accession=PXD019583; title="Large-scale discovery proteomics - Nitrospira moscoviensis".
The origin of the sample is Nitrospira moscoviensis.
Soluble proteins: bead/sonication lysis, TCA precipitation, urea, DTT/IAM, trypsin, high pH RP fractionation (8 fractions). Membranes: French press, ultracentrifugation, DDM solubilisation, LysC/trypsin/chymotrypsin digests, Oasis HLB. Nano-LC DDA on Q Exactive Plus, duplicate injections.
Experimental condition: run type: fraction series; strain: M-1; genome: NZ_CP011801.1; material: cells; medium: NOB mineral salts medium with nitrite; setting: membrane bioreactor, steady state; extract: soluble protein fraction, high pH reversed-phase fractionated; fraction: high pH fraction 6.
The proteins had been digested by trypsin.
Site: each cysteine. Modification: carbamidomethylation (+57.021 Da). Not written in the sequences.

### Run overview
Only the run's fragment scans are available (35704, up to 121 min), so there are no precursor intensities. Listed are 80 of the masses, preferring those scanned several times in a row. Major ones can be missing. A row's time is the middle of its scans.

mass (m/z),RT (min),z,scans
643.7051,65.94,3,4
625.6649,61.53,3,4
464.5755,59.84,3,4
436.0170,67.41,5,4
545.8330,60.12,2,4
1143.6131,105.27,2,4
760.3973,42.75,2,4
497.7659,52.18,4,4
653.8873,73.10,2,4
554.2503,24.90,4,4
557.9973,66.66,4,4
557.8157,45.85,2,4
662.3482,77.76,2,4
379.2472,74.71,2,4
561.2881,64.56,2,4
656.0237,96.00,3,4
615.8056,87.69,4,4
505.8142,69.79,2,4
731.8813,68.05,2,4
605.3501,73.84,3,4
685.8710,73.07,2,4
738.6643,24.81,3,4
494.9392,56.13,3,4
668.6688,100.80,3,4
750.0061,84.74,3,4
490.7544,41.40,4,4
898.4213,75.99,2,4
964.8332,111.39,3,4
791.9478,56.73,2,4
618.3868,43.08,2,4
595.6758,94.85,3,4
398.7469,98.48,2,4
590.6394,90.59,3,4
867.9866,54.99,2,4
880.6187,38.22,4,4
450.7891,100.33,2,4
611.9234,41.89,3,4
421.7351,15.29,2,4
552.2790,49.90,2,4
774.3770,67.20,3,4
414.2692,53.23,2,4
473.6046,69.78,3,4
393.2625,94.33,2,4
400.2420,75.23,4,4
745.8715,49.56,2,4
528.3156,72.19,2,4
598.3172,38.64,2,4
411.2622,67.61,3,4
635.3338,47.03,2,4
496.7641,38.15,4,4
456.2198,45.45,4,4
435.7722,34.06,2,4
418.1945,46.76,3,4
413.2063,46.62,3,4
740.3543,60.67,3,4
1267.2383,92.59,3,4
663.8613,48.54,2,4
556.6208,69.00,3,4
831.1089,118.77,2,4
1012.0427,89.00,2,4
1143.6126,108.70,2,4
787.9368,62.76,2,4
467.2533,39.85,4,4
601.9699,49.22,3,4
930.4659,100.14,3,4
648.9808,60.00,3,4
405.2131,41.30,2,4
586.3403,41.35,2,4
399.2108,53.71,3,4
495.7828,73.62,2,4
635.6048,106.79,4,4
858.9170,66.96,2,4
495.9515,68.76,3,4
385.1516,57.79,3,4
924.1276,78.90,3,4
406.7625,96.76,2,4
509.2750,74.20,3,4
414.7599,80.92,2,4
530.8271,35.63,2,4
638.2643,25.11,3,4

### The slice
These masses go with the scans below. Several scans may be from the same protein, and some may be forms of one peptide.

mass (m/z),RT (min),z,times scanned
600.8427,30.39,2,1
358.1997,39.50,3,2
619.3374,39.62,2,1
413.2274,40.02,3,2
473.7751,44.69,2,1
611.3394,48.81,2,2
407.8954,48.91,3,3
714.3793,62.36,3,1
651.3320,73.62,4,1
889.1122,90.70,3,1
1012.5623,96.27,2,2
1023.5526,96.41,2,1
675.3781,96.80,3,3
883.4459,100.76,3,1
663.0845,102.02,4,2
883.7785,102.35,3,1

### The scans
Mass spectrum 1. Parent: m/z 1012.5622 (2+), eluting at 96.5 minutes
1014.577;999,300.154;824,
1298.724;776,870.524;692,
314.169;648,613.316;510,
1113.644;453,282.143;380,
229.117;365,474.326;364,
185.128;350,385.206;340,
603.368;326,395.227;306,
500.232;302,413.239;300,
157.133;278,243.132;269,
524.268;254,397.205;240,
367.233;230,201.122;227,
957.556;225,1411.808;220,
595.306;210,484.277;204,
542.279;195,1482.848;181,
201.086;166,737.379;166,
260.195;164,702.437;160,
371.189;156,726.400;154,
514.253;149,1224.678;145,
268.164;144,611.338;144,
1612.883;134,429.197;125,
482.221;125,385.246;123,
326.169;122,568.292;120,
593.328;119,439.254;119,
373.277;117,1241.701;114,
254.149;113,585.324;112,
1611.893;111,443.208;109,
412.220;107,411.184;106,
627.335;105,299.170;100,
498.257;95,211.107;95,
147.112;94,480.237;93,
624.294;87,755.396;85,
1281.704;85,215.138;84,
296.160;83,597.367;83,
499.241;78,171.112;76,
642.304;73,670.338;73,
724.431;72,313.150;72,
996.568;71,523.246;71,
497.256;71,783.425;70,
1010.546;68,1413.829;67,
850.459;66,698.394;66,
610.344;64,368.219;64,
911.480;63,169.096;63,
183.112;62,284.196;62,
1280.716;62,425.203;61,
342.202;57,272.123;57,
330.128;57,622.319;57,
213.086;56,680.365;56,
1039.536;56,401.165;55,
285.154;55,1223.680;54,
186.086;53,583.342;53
Best match: EVAIEALGQVGSPAVETLLK
Probability: 0.99
Fragment assignments: 147.11 [y(1)], 260.20 [y(2)], 373.28 [y(3)], 474.33 [y(4)], 603.37 [y(5)], 702.44 [y(6)], 870.52 [y(8)], 957.56 [y(9)], 1014.58 [y(10)], 1113.64 [y(11)], 1241.70 [y(12)], 1298.72 [y(13)], 1411.81 [y(14)], 1482.85 [y(15)], 1611.89 [y(16)], 229.12 [b(2)], 300.15 [b(3)], 413.24 [b(4)], 542.28 [b(5)], 613.32 [b(6)], 726.40 [b(7)], 783.43 [b(8)], 911.48 [b(9)], 1010.55 [b(10)], 996.57 [y(10)-H2O], 1224.68 [y(12)-NH3], 1280.72 [y(13)-H2O], 1281.70 [y(13)-NH3], 211.11 [b(2)-H2O], 282.14 [b(3)-H2O], 395.23 [b(4)-H2O], 524.27 [b(5)-H2O], 595.31 [b(6)-H2O], 201.12 [a(2)], 385.25 [a(4)], 585.32 [a(6)], 157.13 [int. AI-CO], 169.10 [int. PA], 171.11 [int. VA], 185.13 [int. AI], 186.09 [int. GQ], 201.09 [int. EA], 215.14 [int. TL], 243.13 [int. IE], 268.16 [int. PAV], 284.20 [int. VAI], 285.15 [int. GQV], 296.16 [int. AIE-H2O], 299.17 [int. LGQ], 313.15 [int. GSPA], 314.17 [int. AIE], 371.19 [int. EALG], 385.21 [int. AIEA], 397.21 [int. PAVE], 498.26 [int. PAVET], 611.34 [int. PAVETL], 1612.88 [y(16) iso1]

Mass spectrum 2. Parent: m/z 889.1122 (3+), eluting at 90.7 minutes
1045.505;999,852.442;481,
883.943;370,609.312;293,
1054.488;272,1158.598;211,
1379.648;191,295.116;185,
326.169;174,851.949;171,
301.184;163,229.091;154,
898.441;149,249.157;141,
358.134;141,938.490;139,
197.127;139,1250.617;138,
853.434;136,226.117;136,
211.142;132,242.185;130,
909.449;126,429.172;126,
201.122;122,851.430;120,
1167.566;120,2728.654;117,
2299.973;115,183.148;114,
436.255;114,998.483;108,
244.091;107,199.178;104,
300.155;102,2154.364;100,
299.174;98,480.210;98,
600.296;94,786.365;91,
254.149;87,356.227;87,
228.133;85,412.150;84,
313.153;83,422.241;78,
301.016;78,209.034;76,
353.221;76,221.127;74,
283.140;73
Best match: IKNNEAIDPLIEM[Oxidation]LSDKDWFTR picked at isotope +1
Probability: 0.70
Other possibilities: IKNN[Deamidated]EAIDPLIEM[Oxidation]LSDKDWFTR, probability 0.20
Either deamidation, or the instrument picked a heavier isotope.
Fragment assignments (first sequence): 609.31 [y(4)], 852.44 [y(6)], 1054.49 [y(8)], 1167.57 [y(9)], 883.94 [y(14)²⁺], 242.19 [b(2)], 356.23 [b(3)], 300.16 [b(5)²⁺], 1379.65 [y(11)-CH4SO], 898.44 [b(16)-NH3²⁺], 326.17 [int. IDP], 358.13 [int. NNE], 429.17 [int. NNEA]

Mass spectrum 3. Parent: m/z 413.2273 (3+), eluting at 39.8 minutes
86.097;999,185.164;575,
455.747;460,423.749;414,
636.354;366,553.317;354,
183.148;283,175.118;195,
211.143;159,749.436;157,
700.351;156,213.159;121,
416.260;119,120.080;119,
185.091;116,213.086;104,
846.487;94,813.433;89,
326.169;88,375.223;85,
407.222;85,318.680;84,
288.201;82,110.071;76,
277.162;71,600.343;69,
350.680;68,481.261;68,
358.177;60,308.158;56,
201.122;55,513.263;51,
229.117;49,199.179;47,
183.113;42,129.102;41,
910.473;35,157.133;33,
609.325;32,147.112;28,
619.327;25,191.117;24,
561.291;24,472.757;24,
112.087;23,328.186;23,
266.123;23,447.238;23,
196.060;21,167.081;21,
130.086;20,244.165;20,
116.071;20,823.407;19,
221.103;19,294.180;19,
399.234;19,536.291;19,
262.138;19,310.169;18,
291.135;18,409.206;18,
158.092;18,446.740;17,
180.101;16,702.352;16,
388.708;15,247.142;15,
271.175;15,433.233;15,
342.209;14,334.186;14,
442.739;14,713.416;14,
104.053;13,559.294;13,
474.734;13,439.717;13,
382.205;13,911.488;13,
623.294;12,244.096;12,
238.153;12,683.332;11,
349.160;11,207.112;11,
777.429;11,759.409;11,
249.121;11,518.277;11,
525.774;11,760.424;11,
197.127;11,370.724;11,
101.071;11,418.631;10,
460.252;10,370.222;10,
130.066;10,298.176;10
Best match: VLDPLM[Oxidation]HQLR
Probability: 0.99
Fragment assignments: 175.12 [y(1)], 288.20 [y(2)], 416.26 [y(3)], 553.32 [y(4)], 277.16 [y(4)²⁺], 700.35 [y(5)], 350.68 [y(5)²⁺], 813.43 [y(6)], 407.22 [y(6)²⁺], 455.75 [y(7)²⁺], 513.26 [y(8)²⁺], 213.16 [b(2)], 328.19 [b(3)], 158.09 [y(1)-NH3], 271.18 [y(2)-NH3], 399.23 [y(3)-NH3], 536.29 [y(4)-NH3], 636.35 [y(5)-CH4SO], 683.33 [y(5)-NH3], 318.68 [y(5)-CH4SO²⁺], 749.44 [y(6)-CH4SO], 375.22 [y(6)-CH4SO²⁺], 846.49 [y(7)-CH4SO], 423.75 [y(7)-CH4SO²⁺], 447.24 [y(7)-NH3²⁺], 481.26 [y(8)-CH4SO²⁺], 561.29 [y(9)-NH3²⁺], 185.16 [a(2)], 183.15 [int. PL-CO], 185.09 [int. DP-CO], 201.12 [int. LD-CO], 211.14 [int. PL], 213.09 [int. DP], 229.12 [int. LD], 266.12 [int. HQ], 326.17 [int. LDP], 358.18 [int. PLM[Oxidation]], 623.29 [int. PLM[Oxidation]HQ], 86.10 [Imm-L/I], 101.07 [Imm-Q], 104.05 [Imm-M], 110.07 [Imm-H], 112.09 [Imm-R-NH3]

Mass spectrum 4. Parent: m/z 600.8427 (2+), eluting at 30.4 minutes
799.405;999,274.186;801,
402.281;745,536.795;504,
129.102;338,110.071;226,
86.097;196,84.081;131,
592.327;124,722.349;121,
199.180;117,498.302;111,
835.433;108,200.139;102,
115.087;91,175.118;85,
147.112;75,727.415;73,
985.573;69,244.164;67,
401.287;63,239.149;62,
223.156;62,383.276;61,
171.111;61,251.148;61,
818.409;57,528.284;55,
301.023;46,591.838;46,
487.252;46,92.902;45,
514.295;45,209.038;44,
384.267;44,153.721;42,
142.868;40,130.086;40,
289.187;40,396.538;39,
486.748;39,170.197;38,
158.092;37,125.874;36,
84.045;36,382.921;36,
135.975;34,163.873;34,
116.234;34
Best match: LLRDWDVRK
Probability: 0.98
Fragment assignments: 147.11 [y(1)], 402.28 [y(3)], 818.41 [y(6)], 383.28 [b(3)], 498.30 [b(4)], 799.41 [b(6)], 129.10 [y(1)-H2O], 130.09 [y(1)-NH3], 384.27 [y(3)-H2O], 199.18 [a(2)], 591.84 [precursor-H2O²⁺], 592.33 [precursor-NH3²⁺], 84.08 [Imm-K-NH3], 86.10 [Imm-L/I]

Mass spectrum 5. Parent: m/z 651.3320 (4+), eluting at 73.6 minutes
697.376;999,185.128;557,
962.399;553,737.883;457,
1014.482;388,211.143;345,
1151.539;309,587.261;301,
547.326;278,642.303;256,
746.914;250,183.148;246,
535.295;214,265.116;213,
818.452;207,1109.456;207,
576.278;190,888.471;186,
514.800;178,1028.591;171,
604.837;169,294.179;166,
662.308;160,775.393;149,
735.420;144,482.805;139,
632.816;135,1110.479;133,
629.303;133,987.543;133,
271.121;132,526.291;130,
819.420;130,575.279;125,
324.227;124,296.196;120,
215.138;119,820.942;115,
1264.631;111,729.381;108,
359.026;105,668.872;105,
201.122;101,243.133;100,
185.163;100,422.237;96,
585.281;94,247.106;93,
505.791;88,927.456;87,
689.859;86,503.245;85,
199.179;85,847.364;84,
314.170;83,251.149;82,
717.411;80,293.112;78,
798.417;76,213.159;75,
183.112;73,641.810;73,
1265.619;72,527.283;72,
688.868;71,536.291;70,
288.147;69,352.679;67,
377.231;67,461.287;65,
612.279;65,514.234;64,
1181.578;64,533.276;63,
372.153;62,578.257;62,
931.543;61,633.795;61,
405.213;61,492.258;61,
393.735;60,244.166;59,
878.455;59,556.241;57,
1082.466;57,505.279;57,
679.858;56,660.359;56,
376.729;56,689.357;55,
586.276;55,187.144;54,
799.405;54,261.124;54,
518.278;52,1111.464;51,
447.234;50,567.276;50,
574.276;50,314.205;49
Best match: MRPEAFDDFVGQDEIVGPGRPLR picked at isotope +1
Probability: 0.90
Fragment assignments: 376.73 [y(7)²⁺], 482.81 [y(9)²⁺], 547.33 [y(10)²⁺], 604.84 [y(11)²⁺], 668.87 [y(12)²⁺], 697.38 [y(13)²⁺], 746.91 [y(14)²⁺], 288.15 [b(2)], 514.23 [b(4)], 585.28 [b(5)], 847.36 [b(7)], 962.40 [b(8)], 1109.46 [b(9)], 735.42 [y(7)-NH3], 660.36 [y(12)-NH3²⁺], 688.87 [y(13)-NH3²⁺], 271.12 [b(2)-NH3], 567.28 [b(5)-H2O], 377.23 [y(7)²⁺ iso1]

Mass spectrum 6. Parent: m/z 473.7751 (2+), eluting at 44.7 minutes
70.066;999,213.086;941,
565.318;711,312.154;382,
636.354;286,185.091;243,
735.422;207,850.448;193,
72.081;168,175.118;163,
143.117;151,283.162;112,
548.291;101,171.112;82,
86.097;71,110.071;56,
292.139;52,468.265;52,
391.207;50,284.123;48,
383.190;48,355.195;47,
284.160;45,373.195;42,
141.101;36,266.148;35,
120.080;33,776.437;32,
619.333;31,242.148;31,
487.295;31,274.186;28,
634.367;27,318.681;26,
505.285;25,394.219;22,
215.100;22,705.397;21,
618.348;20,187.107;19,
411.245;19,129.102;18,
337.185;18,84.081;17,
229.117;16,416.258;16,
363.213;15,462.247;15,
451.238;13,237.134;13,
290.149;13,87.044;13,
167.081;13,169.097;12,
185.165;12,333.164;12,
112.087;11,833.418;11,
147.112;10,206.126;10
Best match: AVAAFAAIGR
Probability: 0.90
Fragment assignments: 175.12 [y(1)], 416.26 [y(4)], 487.30 [y(5)], 634.37 [y(6)], 705.40 [y(7)], 776.44 [y(8)], 171.11 [b(2)], 242.15 [b(3)], 143.12 [a(2)], 72.08 [Imm-V], 86.10 [Imm-L/I], 112.09 [Imm-R-NH3], 120.08 [Imm-F]

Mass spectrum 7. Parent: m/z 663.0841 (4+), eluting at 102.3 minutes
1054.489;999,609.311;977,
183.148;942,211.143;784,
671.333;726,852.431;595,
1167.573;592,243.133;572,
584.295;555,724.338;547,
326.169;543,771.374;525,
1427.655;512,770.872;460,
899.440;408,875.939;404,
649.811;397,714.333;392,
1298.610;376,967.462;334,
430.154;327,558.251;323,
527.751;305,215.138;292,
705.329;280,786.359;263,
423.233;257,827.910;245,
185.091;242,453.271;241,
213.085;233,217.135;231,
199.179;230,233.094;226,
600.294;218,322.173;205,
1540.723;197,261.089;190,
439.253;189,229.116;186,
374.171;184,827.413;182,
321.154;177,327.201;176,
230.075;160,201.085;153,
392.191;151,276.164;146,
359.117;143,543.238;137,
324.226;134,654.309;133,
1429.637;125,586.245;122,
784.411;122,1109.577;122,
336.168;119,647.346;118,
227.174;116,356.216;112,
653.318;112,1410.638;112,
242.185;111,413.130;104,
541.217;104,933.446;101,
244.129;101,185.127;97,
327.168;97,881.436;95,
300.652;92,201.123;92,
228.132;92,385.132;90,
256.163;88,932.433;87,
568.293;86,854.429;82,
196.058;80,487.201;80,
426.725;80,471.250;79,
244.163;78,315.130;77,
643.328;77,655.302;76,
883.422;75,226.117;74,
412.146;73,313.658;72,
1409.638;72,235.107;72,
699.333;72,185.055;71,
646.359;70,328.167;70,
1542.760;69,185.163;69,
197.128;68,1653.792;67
Best match: IKN[Deamidated]NEAIDPLIEMLSDKDWFTR
Probability: 0.50
Other possibilities: IKNN[Deamidated]EAIDPLIEMLSDKDWFTR, probability 0.45
The fragments leave the site open.
Fragment assignments (first sequence): 276.16 [y(2)], 423.23 [y(3)], 609.31 [y(4)], 724.34 [y(5)], 852.43 [y(6)], 967.46 [y(7)], 1054.49 [y(8)], 527.75 [y(8)²⁺], 1167.57 [y(9)], 584.30 [y(9)²⁺], 1298.61 [y(10)], 649.81 [y(10)²⁺], 1427.66 [y(11)], 714.33 [y(11)²⁺], 1540.72 [y(12)], 770.87 [y(12)²⁺], 827.41 [y(13)²⁺], 875.94 [y(14)²⁺], 933.45 [y(15)²⁺], 242.19 [b(2)], 471.25 [b(4)], 600.29 [b(5)], 300.65 [b(5)²⁺], 671.33 [b(6)], 336.17 [b(6)²⁺], 784.41 [b(7)], 899.44 [b(8)], 1109.58 [b(10)], 1409.64 [y(11)-H2O], 1410.64 [y(11)-NH3], 705.33 [y(11)-H2O²⁺], 653.32 [b(6)-H2O], 654.31 [b(6)-NH3], 327.17 [b(6)-H2O²⁺], 881.44 [b(8)-H2O], 183.15 [int. PL-CO], 185.09 [int. DP-CO], 185.13 [int. AI], 199.18 [int. LI-CO], 201.09 [int. EA], 201.12 [int. LS], 211.14 [int. PL], 213.09 [int. DP], 215.14 [int. IE-CO], 227.17 [int. LI], 229.12 [int. ID], 230.08 [int. N[Deamidated]N], 233.09 [int. EM-CO], 243.13 [int. IE], 244.13 [int. KN[Deamidated]], 261.09 [int. EM], 315.13 [int. NEA], 324.23 [int. PLI], 326.17 [int. IDP], 356.22 [int. LIE], 359.12 [int. N[Deamidated]NE], 374.17 [int. IEM], 430.15 [int. N[Deamidated]NEA], 439.25 [int. IDPL], 453.27 [int. PLIE], 771.37 [y(12)²⁺ iso1], 827.91 [y(13)²⁺ iso1]

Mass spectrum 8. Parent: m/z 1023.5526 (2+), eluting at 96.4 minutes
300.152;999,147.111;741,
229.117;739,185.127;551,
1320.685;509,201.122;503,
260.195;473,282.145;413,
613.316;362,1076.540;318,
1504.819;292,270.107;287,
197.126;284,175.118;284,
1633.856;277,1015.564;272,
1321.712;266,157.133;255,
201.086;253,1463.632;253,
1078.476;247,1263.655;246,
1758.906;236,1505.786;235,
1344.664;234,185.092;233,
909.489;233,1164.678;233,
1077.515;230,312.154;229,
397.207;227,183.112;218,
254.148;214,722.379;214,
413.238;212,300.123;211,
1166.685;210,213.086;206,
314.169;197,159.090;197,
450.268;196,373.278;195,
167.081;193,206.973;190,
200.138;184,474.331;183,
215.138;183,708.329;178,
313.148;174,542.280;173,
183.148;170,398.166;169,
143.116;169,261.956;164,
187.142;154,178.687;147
Best match: EVAIEALGQVGSPAVETLLK + a sodium ion in place of a proton (+21.982 Da) (site open)
Probability: 0.40
Fragment assignments: 147.11 [y(1)], 260.20 [y(2)], 373.28 [y(3)], 474.33 [y(4)], 1320.69 [y(13)], 1504.82 [y(15)], 1633.86 [y(16)], 909.49 [y(18)²⁺], 229.12 [b(2)], 300.15 [b(3)], 413.24 [b(4)], 542.28 [b(5)], 613.32 [b(6)], 282.15 [b(3)-H2O], 201.12 [a(2)], 313.15 [int. GSPA], 314.17 [int. AIE]

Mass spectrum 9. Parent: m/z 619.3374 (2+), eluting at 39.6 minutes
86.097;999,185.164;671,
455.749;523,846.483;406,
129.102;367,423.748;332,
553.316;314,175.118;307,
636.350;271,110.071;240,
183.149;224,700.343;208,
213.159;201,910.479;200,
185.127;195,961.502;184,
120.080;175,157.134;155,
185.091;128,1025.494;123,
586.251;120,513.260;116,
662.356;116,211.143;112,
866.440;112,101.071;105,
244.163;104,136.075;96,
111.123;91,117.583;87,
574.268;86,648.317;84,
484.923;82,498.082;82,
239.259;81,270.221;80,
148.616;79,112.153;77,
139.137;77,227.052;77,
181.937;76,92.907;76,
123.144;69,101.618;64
The same neutral mass as scan 3, in a different charge state and at about the same time. The peaks in common include that scan's b(2), y(1), y(4), y(5), y(7)²⁺ and y(8)²⁺.
Best match: VLDPLM[Oxidation]HQLR
Probability: 0.99
Fragment assignments: 175.12 [y(1)], 553.32 [y(4)], 700.34 [y(5)], 910.48 [y(7)], 455.75 [y(7)²⁺], 1025.49 [y(8)], 513.26 [y(8)²⁺], 213.16 [b(2)], 636.35 [y(5)-CH4SO], 846.48 [y(7)-CH4SO], 423.75 [y(7)-CH4SO²⁺], 185.16 [a(2)], 183.15 [int. PL-CO], 211.14 [int. PL], 86.10 [Imm-L/I], 101.07 [Imm-Q], 110.07 [Imm-H]

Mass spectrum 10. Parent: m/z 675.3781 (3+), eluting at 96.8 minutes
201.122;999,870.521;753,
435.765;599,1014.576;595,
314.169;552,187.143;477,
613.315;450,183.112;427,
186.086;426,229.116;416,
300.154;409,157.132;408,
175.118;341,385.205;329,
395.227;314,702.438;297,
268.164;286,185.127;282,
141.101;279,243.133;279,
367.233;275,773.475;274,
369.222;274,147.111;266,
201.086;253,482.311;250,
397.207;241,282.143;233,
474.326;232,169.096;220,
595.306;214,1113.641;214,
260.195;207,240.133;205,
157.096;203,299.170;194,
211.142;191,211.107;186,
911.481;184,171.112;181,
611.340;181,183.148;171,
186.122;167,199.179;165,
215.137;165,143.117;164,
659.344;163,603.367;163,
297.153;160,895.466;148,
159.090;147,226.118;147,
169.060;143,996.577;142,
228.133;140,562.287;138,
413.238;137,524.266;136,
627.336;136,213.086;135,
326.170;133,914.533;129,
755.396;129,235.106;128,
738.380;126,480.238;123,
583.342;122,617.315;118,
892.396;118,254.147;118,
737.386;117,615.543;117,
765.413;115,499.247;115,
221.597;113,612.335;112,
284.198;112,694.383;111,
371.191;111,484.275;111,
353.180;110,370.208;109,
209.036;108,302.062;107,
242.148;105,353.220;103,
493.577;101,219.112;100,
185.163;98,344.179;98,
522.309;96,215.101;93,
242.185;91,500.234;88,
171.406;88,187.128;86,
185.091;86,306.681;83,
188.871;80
The same neutral mass as scan 1, at another charge and at about the same time. The peaks in common include that scan's y(1), y(2), y(4), y(5), y(6), y(8), y(10) and y(11).
Best match: EVAIEALGQVGSPAVETLLK
Probability: 0.99
Fragment assignments: 147.11 [y(1)], 260.20 [y(2)], 187.14 [y(3)²⁺], 474.33 [y(4)], 603.37 [y(5)], 702.44 [y(6)], 773.48 [y(7)], 870.52 [y(8)], 435.77 [y(8)²⁺], 1014.58 [y(10)], 1113.64 [y(11)], 229.12 [b(2)], 300.15 [b(3)], 413.24 [b(4)], 613.32 [b(6)], 911.48 [b(9)], 242.19 [y(2)-H2O], 996.58 [y(10)-H2O], 211.11 [b(2)-H2O], 282.14 [b(3)-H2O], 395.23 [b(4)-H2O], 524.27 [b(5)-H2O], 595.31 [b(6)-H2O], 765.41 [b(8)-H2O], 201.12 [a(2)], 242.15 [int. ALG], 268.16 [int. PAV], 299.17 [int. LGQ], 314.17 [int. AIE], 326.17 [int. ETL-H2O], 344.18 [int. ETL], 370.21 [int. ALGQ], 371.19 [int. EALG], 385.21 [int. AIEA], 397.21 [int. PAVE], 611.34 [int. PAVETL]

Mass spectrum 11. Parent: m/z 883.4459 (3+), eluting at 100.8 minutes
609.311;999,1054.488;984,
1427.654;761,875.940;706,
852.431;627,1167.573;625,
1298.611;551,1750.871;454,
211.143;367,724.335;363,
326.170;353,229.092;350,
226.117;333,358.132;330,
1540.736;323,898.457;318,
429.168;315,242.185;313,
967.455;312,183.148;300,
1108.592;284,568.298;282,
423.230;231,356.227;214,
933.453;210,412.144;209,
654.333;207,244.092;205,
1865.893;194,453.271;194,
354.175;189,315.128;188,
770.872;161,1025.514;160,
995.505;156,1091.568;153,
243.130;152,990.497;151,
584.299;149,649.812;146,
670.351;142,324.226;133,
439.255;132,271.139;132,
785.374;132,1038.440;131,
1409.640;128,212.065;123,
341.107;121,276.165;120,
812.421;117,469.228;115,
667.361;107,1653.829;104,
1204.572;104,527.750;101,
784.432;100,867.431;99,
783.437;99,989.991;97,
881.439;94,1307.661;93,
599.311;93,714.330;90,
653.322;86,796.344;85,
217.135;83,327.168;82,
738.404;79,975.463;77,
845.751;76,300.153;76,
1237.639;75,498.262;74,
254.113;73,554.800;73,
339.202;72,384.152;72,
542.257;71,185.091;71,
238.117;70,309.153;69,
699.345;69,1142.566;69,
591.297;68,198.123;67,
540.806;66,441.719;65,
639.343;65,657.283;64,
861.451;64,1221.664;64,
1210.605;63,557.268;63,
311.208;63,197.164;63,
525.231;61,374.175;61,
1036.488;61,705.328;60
Best match: IKNNEAIDPLIEMLSDKDWFTR
Probability: 0.99
Fragment assignments: 276.17 [y(2)], 423.23 [y(3)], 609.31 [y(4)], 724.34 [y(5)], 852.43 [y(6)], 967.46 [y(7)], 1054.49 [y(8)], 527.75 [y(8)²⁺], 1167.57 [y(9)], 1298.61 [y(10)], 649.81 [y(10)²⁺], 1427.65 [y(11)], 714.33 [y(11)²⁺], 1540.74 [y(12)], 770.87 [y(12)²⁺], 1653.83 [y(13)], 1750.87 [y(14)], 875.94 [y(14)²⁺], 1865.89 [y(15)], 933.45 [y(15)²⁺], 989.99 [y(16)²⁺], 1025.51 [y(17)²⁺], 845.75 [y(21)³⁺], 242.19 [b(2)], 356.23 [b(3)], 599.31 [b(5)], 670.35 [b(6)], 783.44 [b(7)], 898.46 [b(8)], 995.51 [b(9)], 498.26 [b(9)²⁺], 1108.59 [b(10)], 554.80 [b(10)²⁺], 591.30 [y(4)-H2O], 1409.64 [y(11)-H2O], 705.33 [y(11)-H2O²⁺], 867.43 [y(14)-NH3²⁺], 339.20 [b(3)-NH3], 653.32 [b(6)-NH3], 327.17 [b(6)-NH3²⁺], 881.44 [b(8)-NH3], 1091.57 [b(10)-NH3], 183.15 [int. PL-CO], 211.14 [int. PL], 229.09 [int. NN], 243.13 [int. IE], 244.09 [int. NE], 300.15 [int. AID], 315.13 [int. NEA], 324.23 [int. PLI], 326.17 [int. IDP], 358.13 [int. NNE], 374.18 [int. IEM], 429.17 [int. NNEA], 439.26 [int. IDPL], 453.27 [int. PLIE], 990.50 [y(16)²⁺ iso1]

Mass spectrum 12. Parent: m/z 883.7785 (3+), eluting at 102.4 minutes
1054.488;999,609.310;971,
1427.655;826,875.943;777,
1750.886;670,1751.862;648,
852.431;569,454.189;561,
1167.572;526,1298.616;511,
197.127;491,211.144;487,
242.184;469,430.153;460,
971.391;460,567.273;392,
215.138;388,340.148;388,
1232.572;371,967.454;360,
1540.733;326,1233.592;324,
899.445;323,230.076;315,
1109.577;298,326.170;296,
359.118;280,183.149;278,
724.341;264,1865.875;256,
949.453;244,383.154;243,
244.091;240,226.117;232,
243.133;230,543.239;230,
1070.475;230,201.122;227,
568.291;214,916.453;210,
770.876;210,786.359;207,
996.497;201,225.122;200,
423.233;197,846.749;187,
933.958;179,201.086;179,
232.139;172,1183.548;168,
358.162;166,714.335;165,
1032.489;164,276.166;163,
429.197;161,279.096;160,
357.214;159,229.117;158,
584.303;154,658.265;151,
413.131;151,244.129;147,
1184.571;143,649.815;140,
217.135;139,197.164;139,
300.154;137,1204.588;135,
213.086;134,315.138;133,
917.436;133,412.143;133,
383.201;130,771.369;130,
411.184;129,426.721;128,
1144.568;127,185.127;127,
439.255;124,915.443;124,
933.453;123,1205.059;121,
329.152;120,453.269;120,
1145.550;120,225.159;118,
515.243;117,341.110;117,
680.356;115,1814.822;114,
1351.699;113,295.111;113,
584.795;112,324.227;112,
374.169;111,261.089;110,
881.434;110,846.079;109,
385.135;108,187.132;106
Against scan 11, the neutral mass is about 1.00 Da heavier. The peaks in common include that scan's y(11), y(11)²⁺, y(12), y(12)²⁺, y(14), y(14)²⁺, y(15) and y(15)²⁺. Moved by the same mass, divided by the ion's charge: that scan's b(8) to 899.45, b(9) to 996.50, b(10) to 1109.58, y(21)³⁺ to 846.08.
Best match: IKN[Deamidated]NEAIDPLIEMLSDKDWFTR
Probability: 0.70
Other possibilities: IKNN[Deamidated]EAIDPLIEMLSDKDWFTR, probability 0.25
The fragments leave the site open.
Fragment assignments (first sequence): 276.17 [y(2)], 423.23 [y(3)], 609.31 [y(4)], 724.34 [y(5)], 852.43 [y(6)], 426.72 [y(6)²⁺], 967.45 [y(7)], 1054.49 [y(8)], 1167.57 [y(9)], 584.30 [y(9)²⁺], 1298.62 [y(10)], 649.82 [y(10)²⁺], 1427.66 [y(11)], 714.34 [y(11)²⁺], 1540.73 [y(12)], 770.88 [y(12)²⁺], 1750.89 [y(14)], 875.94 [y(14)²⁺], 1865.88 [y(15)], 933.45 [y(15)²⁺], 1204.59 [y(20)²⁺], 846.08 [y(21)³⁺], 242.18 [b(2)], 357.21 [b(3)], 899.45 [b(8)], 996.50 [b(9)], 1109.58 [b(10)], 1351.70 [b(12)], 949.45 [y(7)-H2O], 225.16 [b(2)-NH3], 881.43 [b(8)-H2O], 183.15 [int. PL-CO], 185.13 [int. AI], 201.09 [int. EA], 201.12 [int. LS], 211.14 [int. PL], 213.09 [int. DP], 215.14 [int. IE-CO], 225.12 [int. IE-H2O], 229.12 [int. ID], 230.08 [int. N[Deamidated]N], 243.13 [int. IE], 244.09 [int. NE], 244.13 [int. KN[Deamidated]], 261.09 [int. EM], 300.15 [int. AID], 324.23 [int. PLI], 326.17 [int. IDP], 341.11 [int. N[Deamidated]NE-H2O], 359.12 [int. N[Deamidated]NE], 429.20 [int. EAID], 430.15 [int. N[Deamidated]NEA], 439.26 [int. IDPL], 453.27 [int. PLIE], 933.96 [y(15)²⁺ iso1]

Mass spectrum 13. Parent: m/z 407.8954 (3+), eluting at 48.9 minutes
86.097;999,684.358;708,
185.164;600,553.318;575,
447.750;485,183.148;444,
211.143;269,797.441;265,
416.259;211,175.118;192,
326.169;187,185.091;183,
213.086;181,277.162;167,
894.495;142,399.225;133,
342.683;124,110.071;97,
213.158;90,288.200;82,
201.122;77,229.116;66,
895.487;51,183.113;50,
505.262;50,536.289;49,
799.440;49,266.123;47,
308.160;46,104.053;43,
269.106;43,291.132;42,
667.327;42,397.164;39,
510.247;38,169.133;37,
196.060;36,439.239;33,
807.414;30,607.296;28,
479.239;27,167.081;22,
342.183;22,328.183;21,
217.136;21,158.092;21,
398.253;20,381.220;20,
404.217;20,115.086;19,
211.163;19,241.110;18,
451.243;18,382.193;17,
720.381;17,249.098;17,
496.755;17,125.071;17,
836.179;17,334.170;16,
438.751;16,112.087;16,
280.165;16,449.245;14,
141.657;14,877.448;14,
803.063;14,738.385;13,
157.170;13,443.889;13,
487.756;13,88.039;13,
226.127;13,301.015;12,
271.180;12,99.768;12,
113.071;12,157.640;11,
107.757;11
Against scan 3, this peptide measures about 16.00 Da lighter. Shared peaks include scan 3's b(2), b(3), y(1), y(2), y(3), y(4) and y(4)²⁺. Shifted by that mass, divided by the ion's charge: that scan's y(5) to 684.36, y(5)²⁺ to 342.68, y(6) to 797.44, y(6)²⁺ to 399.23, y(7)²⁺ to 447.75.
Best match: VLDPLMHQLR
Probability: 0.99
Fragment assignments: 175.12 [y(1)], 288.20 [y(2)], 416.26 [y(3)], 553.32 [y(4)], 277.16 [y(4)²⁺], 684.36 [y(5)], 342.68 [y(5)²⁺], 797.44 [y(6)], 399.23 [y(6)²⁺], 894.50 [y(7)], 447.75 [y(7)²⁺], 505.26 [y(8)²⁺], 213.16 [b(2)], 328.18 [b(3)], 158.09 [y(1)-NH3], 536.29 [y(4)-NH3], 667.33 [y(5)-NH3], 334.17 [y(5)-NH3²⁺], 439.24 [y(7)-NH3²⁺], 496.76 [y(8)-NH3²⁺], 185.16 [a(2)], 183.15 [int. PL-CO], 185.09 [int. DP-CO], 201.12 [int. LD-CO], 211.14 [int. PL], 213.09 [int. DP], 229.12 [int. LD], 241.11 [int. MH-CO], 266.12 [int. HQ], 269.11 [int. MH], 326.17 [int. LDP], 342.18 [int. PLM], 397.16 [int. MHQ], 479.24 [int. PLMH], 510.25 [int. LMHQ], 607.30 [int. PLMHQ], 720.38 [int. PLMHQL], 86.10 [Imm-L/I], 88.04 [Imm-D], 104.05 [Imm-M], 110.07 [Imm-H], 112.09 [Imm-R-NH3]

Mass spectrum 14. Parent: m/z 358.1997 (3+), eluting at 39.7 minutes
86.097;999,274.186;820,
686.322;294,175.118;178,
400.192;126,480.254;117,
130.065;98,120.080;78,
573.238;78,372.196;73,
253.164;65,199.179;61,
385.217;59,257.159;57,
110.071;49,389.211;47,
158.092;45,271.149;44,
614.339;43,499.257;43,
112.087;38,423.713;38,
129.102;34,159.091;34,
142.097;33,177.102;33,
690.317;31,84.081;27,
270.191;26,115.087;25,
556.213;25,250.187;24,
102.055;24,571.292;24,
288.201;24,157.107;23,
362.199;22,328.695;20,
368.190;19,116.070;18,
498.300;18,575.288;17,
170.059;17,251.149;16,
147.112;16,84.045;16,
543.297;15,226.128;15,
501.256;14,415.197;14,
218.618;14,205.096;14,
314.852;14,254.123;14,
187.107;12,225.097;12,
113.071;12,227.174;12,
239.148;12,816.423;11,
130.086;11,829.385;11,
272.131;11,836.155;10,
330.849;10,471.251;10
Against scan 4, this peptide measures about 128.09 Da lighter. Recurring here: that scan's b(4). Shifted by that mass: that scan's y(3) to 274.19 (y(2) here), y(6) to 690.32 (y(5) here).
Best match: LLRDWDVR
Probability: 0.99
Fragment assignments: 175.12 [y(1)], 274.19 [y(2)], 389.21 [y(3)], 575.29 [y(4)], 690.32 [y(5)], 423.71 [y(6)²⁺], 480.25 [y(7)²⁺], 227.17 [b(2)], 498.30 [b(4)], 157.11 [y(1)-H2O], 158.09 [y(1)-NH3], 257.16 [y(2)-NH3], 829.39 [y(6)-NH3], 415.20 [y(6)-NH3²⁺], 471.25 [y(7)-H2O²⁺], 199.18 [a(2)], 270.19 [int. LR], 385.22 [int. LRD], 571.29 [int. LRDW], 573.24 [int. RDWD], 86.10 [Imm-L/I], 112.09 [Imm-R-NH3], 159.09 [Imm-W]

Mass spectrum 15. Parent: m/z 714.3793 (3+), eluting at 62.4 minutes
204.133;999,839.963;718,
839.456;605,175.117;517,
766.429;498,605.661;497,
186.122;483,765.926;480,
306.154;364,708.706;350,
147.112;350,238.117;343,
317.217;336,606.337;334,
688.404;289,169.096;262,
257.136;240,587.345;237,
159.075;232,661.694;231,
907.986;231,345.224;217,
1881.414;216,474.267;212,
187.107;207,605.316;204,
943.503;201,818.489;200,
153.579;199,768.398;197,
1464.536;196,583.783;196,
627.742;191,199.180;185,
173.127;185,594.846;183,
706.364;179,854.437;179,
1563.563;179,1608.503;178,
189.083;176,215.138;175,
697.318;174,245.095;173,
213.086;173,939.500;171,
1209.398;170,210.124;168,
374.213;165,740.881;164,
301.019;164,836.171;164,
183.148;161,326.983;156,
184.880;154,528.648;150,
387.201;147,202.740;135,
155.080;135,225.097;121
Best match: GTPAHFGVADRVDIVTSTLGK
Probability: 0.99
Fragment assignments: 147.11 [y(1)], 204.13 [y(2)], 317.22 [y(3)], 606.34 [y(6)], 818.49 [y(8)], 594.85 [y(11)²⁺], 765.93 [y(15)²⁺], 839.46 [y(16)²⁺], 907.99 [y(17)²⁺], 943.50 [y(18)²⁺], 661.69 [y(19)³⁺], 159.08 [b(2)], 768.40 [b(15)²⁺], 186.12 [y(2)-H2O], 187.11 [y(2)-NH3], 238.12 [b(3)-H2O], 708.71 [precursor-NH3³⁺], 306.15 [int. PAH], 766.43 [y(15)²⁺ iso1], 839.96 [y(16)²⁺ iso1]

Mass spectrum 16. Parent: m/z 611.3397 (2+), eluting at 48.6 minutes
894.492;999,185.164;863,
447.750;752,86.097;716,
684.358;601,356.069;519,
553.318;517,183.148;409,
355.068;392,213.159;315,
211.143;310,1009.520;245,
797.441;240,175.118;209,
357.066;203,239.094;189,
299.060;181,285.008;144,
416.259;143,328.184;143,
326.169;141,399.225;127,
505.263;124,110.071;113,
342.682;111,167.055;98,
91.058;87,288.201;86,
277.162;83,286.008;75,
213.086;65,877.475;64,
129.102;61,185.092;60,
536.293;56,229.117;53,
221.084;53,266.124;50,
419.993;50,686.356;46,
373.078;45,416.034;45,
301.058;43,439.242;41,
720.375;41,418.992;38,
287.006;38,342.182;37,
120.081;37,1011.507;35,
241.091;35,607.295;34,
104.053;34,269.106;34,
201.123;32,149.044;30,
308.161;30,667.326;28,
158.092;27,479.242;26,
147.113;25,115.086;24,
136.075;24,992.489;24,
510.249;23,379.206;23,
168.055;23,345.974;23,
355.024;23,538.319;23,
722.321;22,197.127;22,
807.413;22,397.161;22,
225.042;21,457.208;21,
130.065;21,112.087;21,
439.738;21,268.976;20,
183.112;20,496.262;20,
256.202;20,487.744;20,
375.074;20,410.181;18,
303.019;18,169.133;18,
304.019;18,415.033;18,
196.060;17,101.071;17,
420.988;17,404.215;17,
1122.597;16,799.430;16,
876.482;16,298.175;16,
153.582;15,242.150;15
The same neutral mass as scan 13, at another charge and at about the same time. Shared peaks include that scan's y(4), y(5), y(5)²⁺, y(6), y(6)²⁺, y(7), y(7)²⁺ and y(8)²⁺.
Best match: VLDPLMHQLR
Probability: 0.99
Fragment assignments: 175.12 [y(1)], 288.20 [y(2)], 416.26 [y(3)], 553.32 [y(4)], 684.36 [y(5)], 342.68 [y(5)²⁺], 797.44 [y(6)], 399.23 [y(6)²⁺], 894.49 [y(7)], 447.75 [y(7)²⁺], 1009.52 [y(8)], 505.26 [y(8)²⁺], 1122.60 [y(9)], 213.16 [b(2)], 328.18 [b(3)], 538.32 [b(5)], 158.09 [y(1)-NH3], 536.29 [y(4)-NH3], 667.33 [y(5)-NH3], 992.49 [y(8)-NH3], 496.26 [y(8)-H2O²⁺], 185.16 [a(2)], 183.15 [int. PL-CO], 185.09 [int. DP-CO], 201.12 [int. LD-CO], 211.14 [int. PL], 213.09 [int. DP], 229.12 [int. LD], 242.15 [int. QL], 266.12 [int. HQ], 269.11 [int. MH], 326.17 [int. LDP], 342.18 [int. PLM], 379.21 [int. HQL], 397.16 [int. MHQ], 457.21 [int. DPLM], 479.24 [int. PLMH], 510.25 [int. LMHQ], 607.30 [int. PLMHQ], 86.10 [Imm-L/I], 101.07 [Imm-Q], 104.05 [Imm-M], 110.07 [Imm-H], 112.09 [Imm-R-NH3]

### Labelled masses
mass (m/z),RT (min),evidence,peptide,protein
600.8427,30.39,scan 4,LLRDWDVRK,HEAT repeat domain-containing protein (A0A0K2G9J4)
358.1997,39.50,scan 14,LLRDWDVR,HEAT repeat domain-containing protein (A0A0K2G9J4)
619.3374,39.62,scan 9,VLDPLM[Oxidation]HQLR,HEAT repeat domain-containing protein (A0A0K2G9J4)
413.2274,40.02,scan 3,VLDPLM[Oxidation]HQLR,HEAT repeat domain-containing protein (A0A0K2G9J4)
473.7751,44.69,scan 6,AVAAFAAIGR,kbl
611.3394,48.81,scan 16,VLDPLMHQLR,HEAT repeat domain-containing protein (A0A0K2G9J4)
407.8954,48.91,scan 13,VLDPLMHQLR,HEAT repeat domain-containing protein (A0A0K2G9J4)
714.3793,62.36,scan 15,GTPAHFGVADRVDIVTSTLGK,kbl
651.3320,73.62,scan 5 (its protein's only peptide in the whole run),MRPEAFDDFVGQDEIVGPGRPLR picked at isotope +1,Replication-associated recombination protein A (A0A0K2GIL3) (rests on one peptide)
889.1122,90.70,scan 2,IKNNEAIDPLIEM[Oxidation]LSDKDWFTR picked at isotope +1 (uncertain),HEAT repeat domain-containing protein (A0A0K2G9J4)
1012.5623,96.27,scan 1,EVAIEALGQVGSPAVETLLK,HEAT repeat domain-containing protein (A0A0K2G9J4)
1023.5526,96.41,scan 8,EVAIEALGQVGSPAVETLLK + a sodium ion in place of a proton (+21.982 Da) (site open) (only a guess),"HEAT repeat domain-containing protein (A0A0K2G9J4), if the peptide is right"
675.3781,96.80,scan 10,EVAIEALGQVGSPAVETLLK,HEAT repeat domain-containing protein (A0A0K2G9J4)
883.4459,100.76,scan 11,IKNNEAIDPLIEMLSDKDWFTR,HEAT repeat domain-containing protein (A0A0K2G9J4)
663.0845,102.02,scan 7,IKN[Deamidated]NEAIDPLIEMLSDKDWFTR (site uncertain),HEAT repeat domain-containing protein (A0A0K2G9J4)
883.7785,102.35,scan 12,IKN[Deamidated]NEAIDPLIEMLSDKDWFTR (site uncertain),HEAT repeat domain-containing protein (A0A0K2G9J4)

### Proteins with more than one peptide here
- Scans 1, 2, 3, 4, 7, 9, 10, 11, 12, 13, 14 and 16: 5 peptides of HEAT repeat domain-containing protein (NITMOv2_1179, A0A0K2G9J4). These scans cover residues 104-132, 146-155 and 200-221 of its 274 residues. Scan 8 may belong here too.
- Scans 6 and 15: 2 peptides of 2-amino-3-ketobutyrate coenzyme A ligase (kbl, A0A0K2GJ14). These scans cover residues 222-242 and 381-390 of its 396 residues.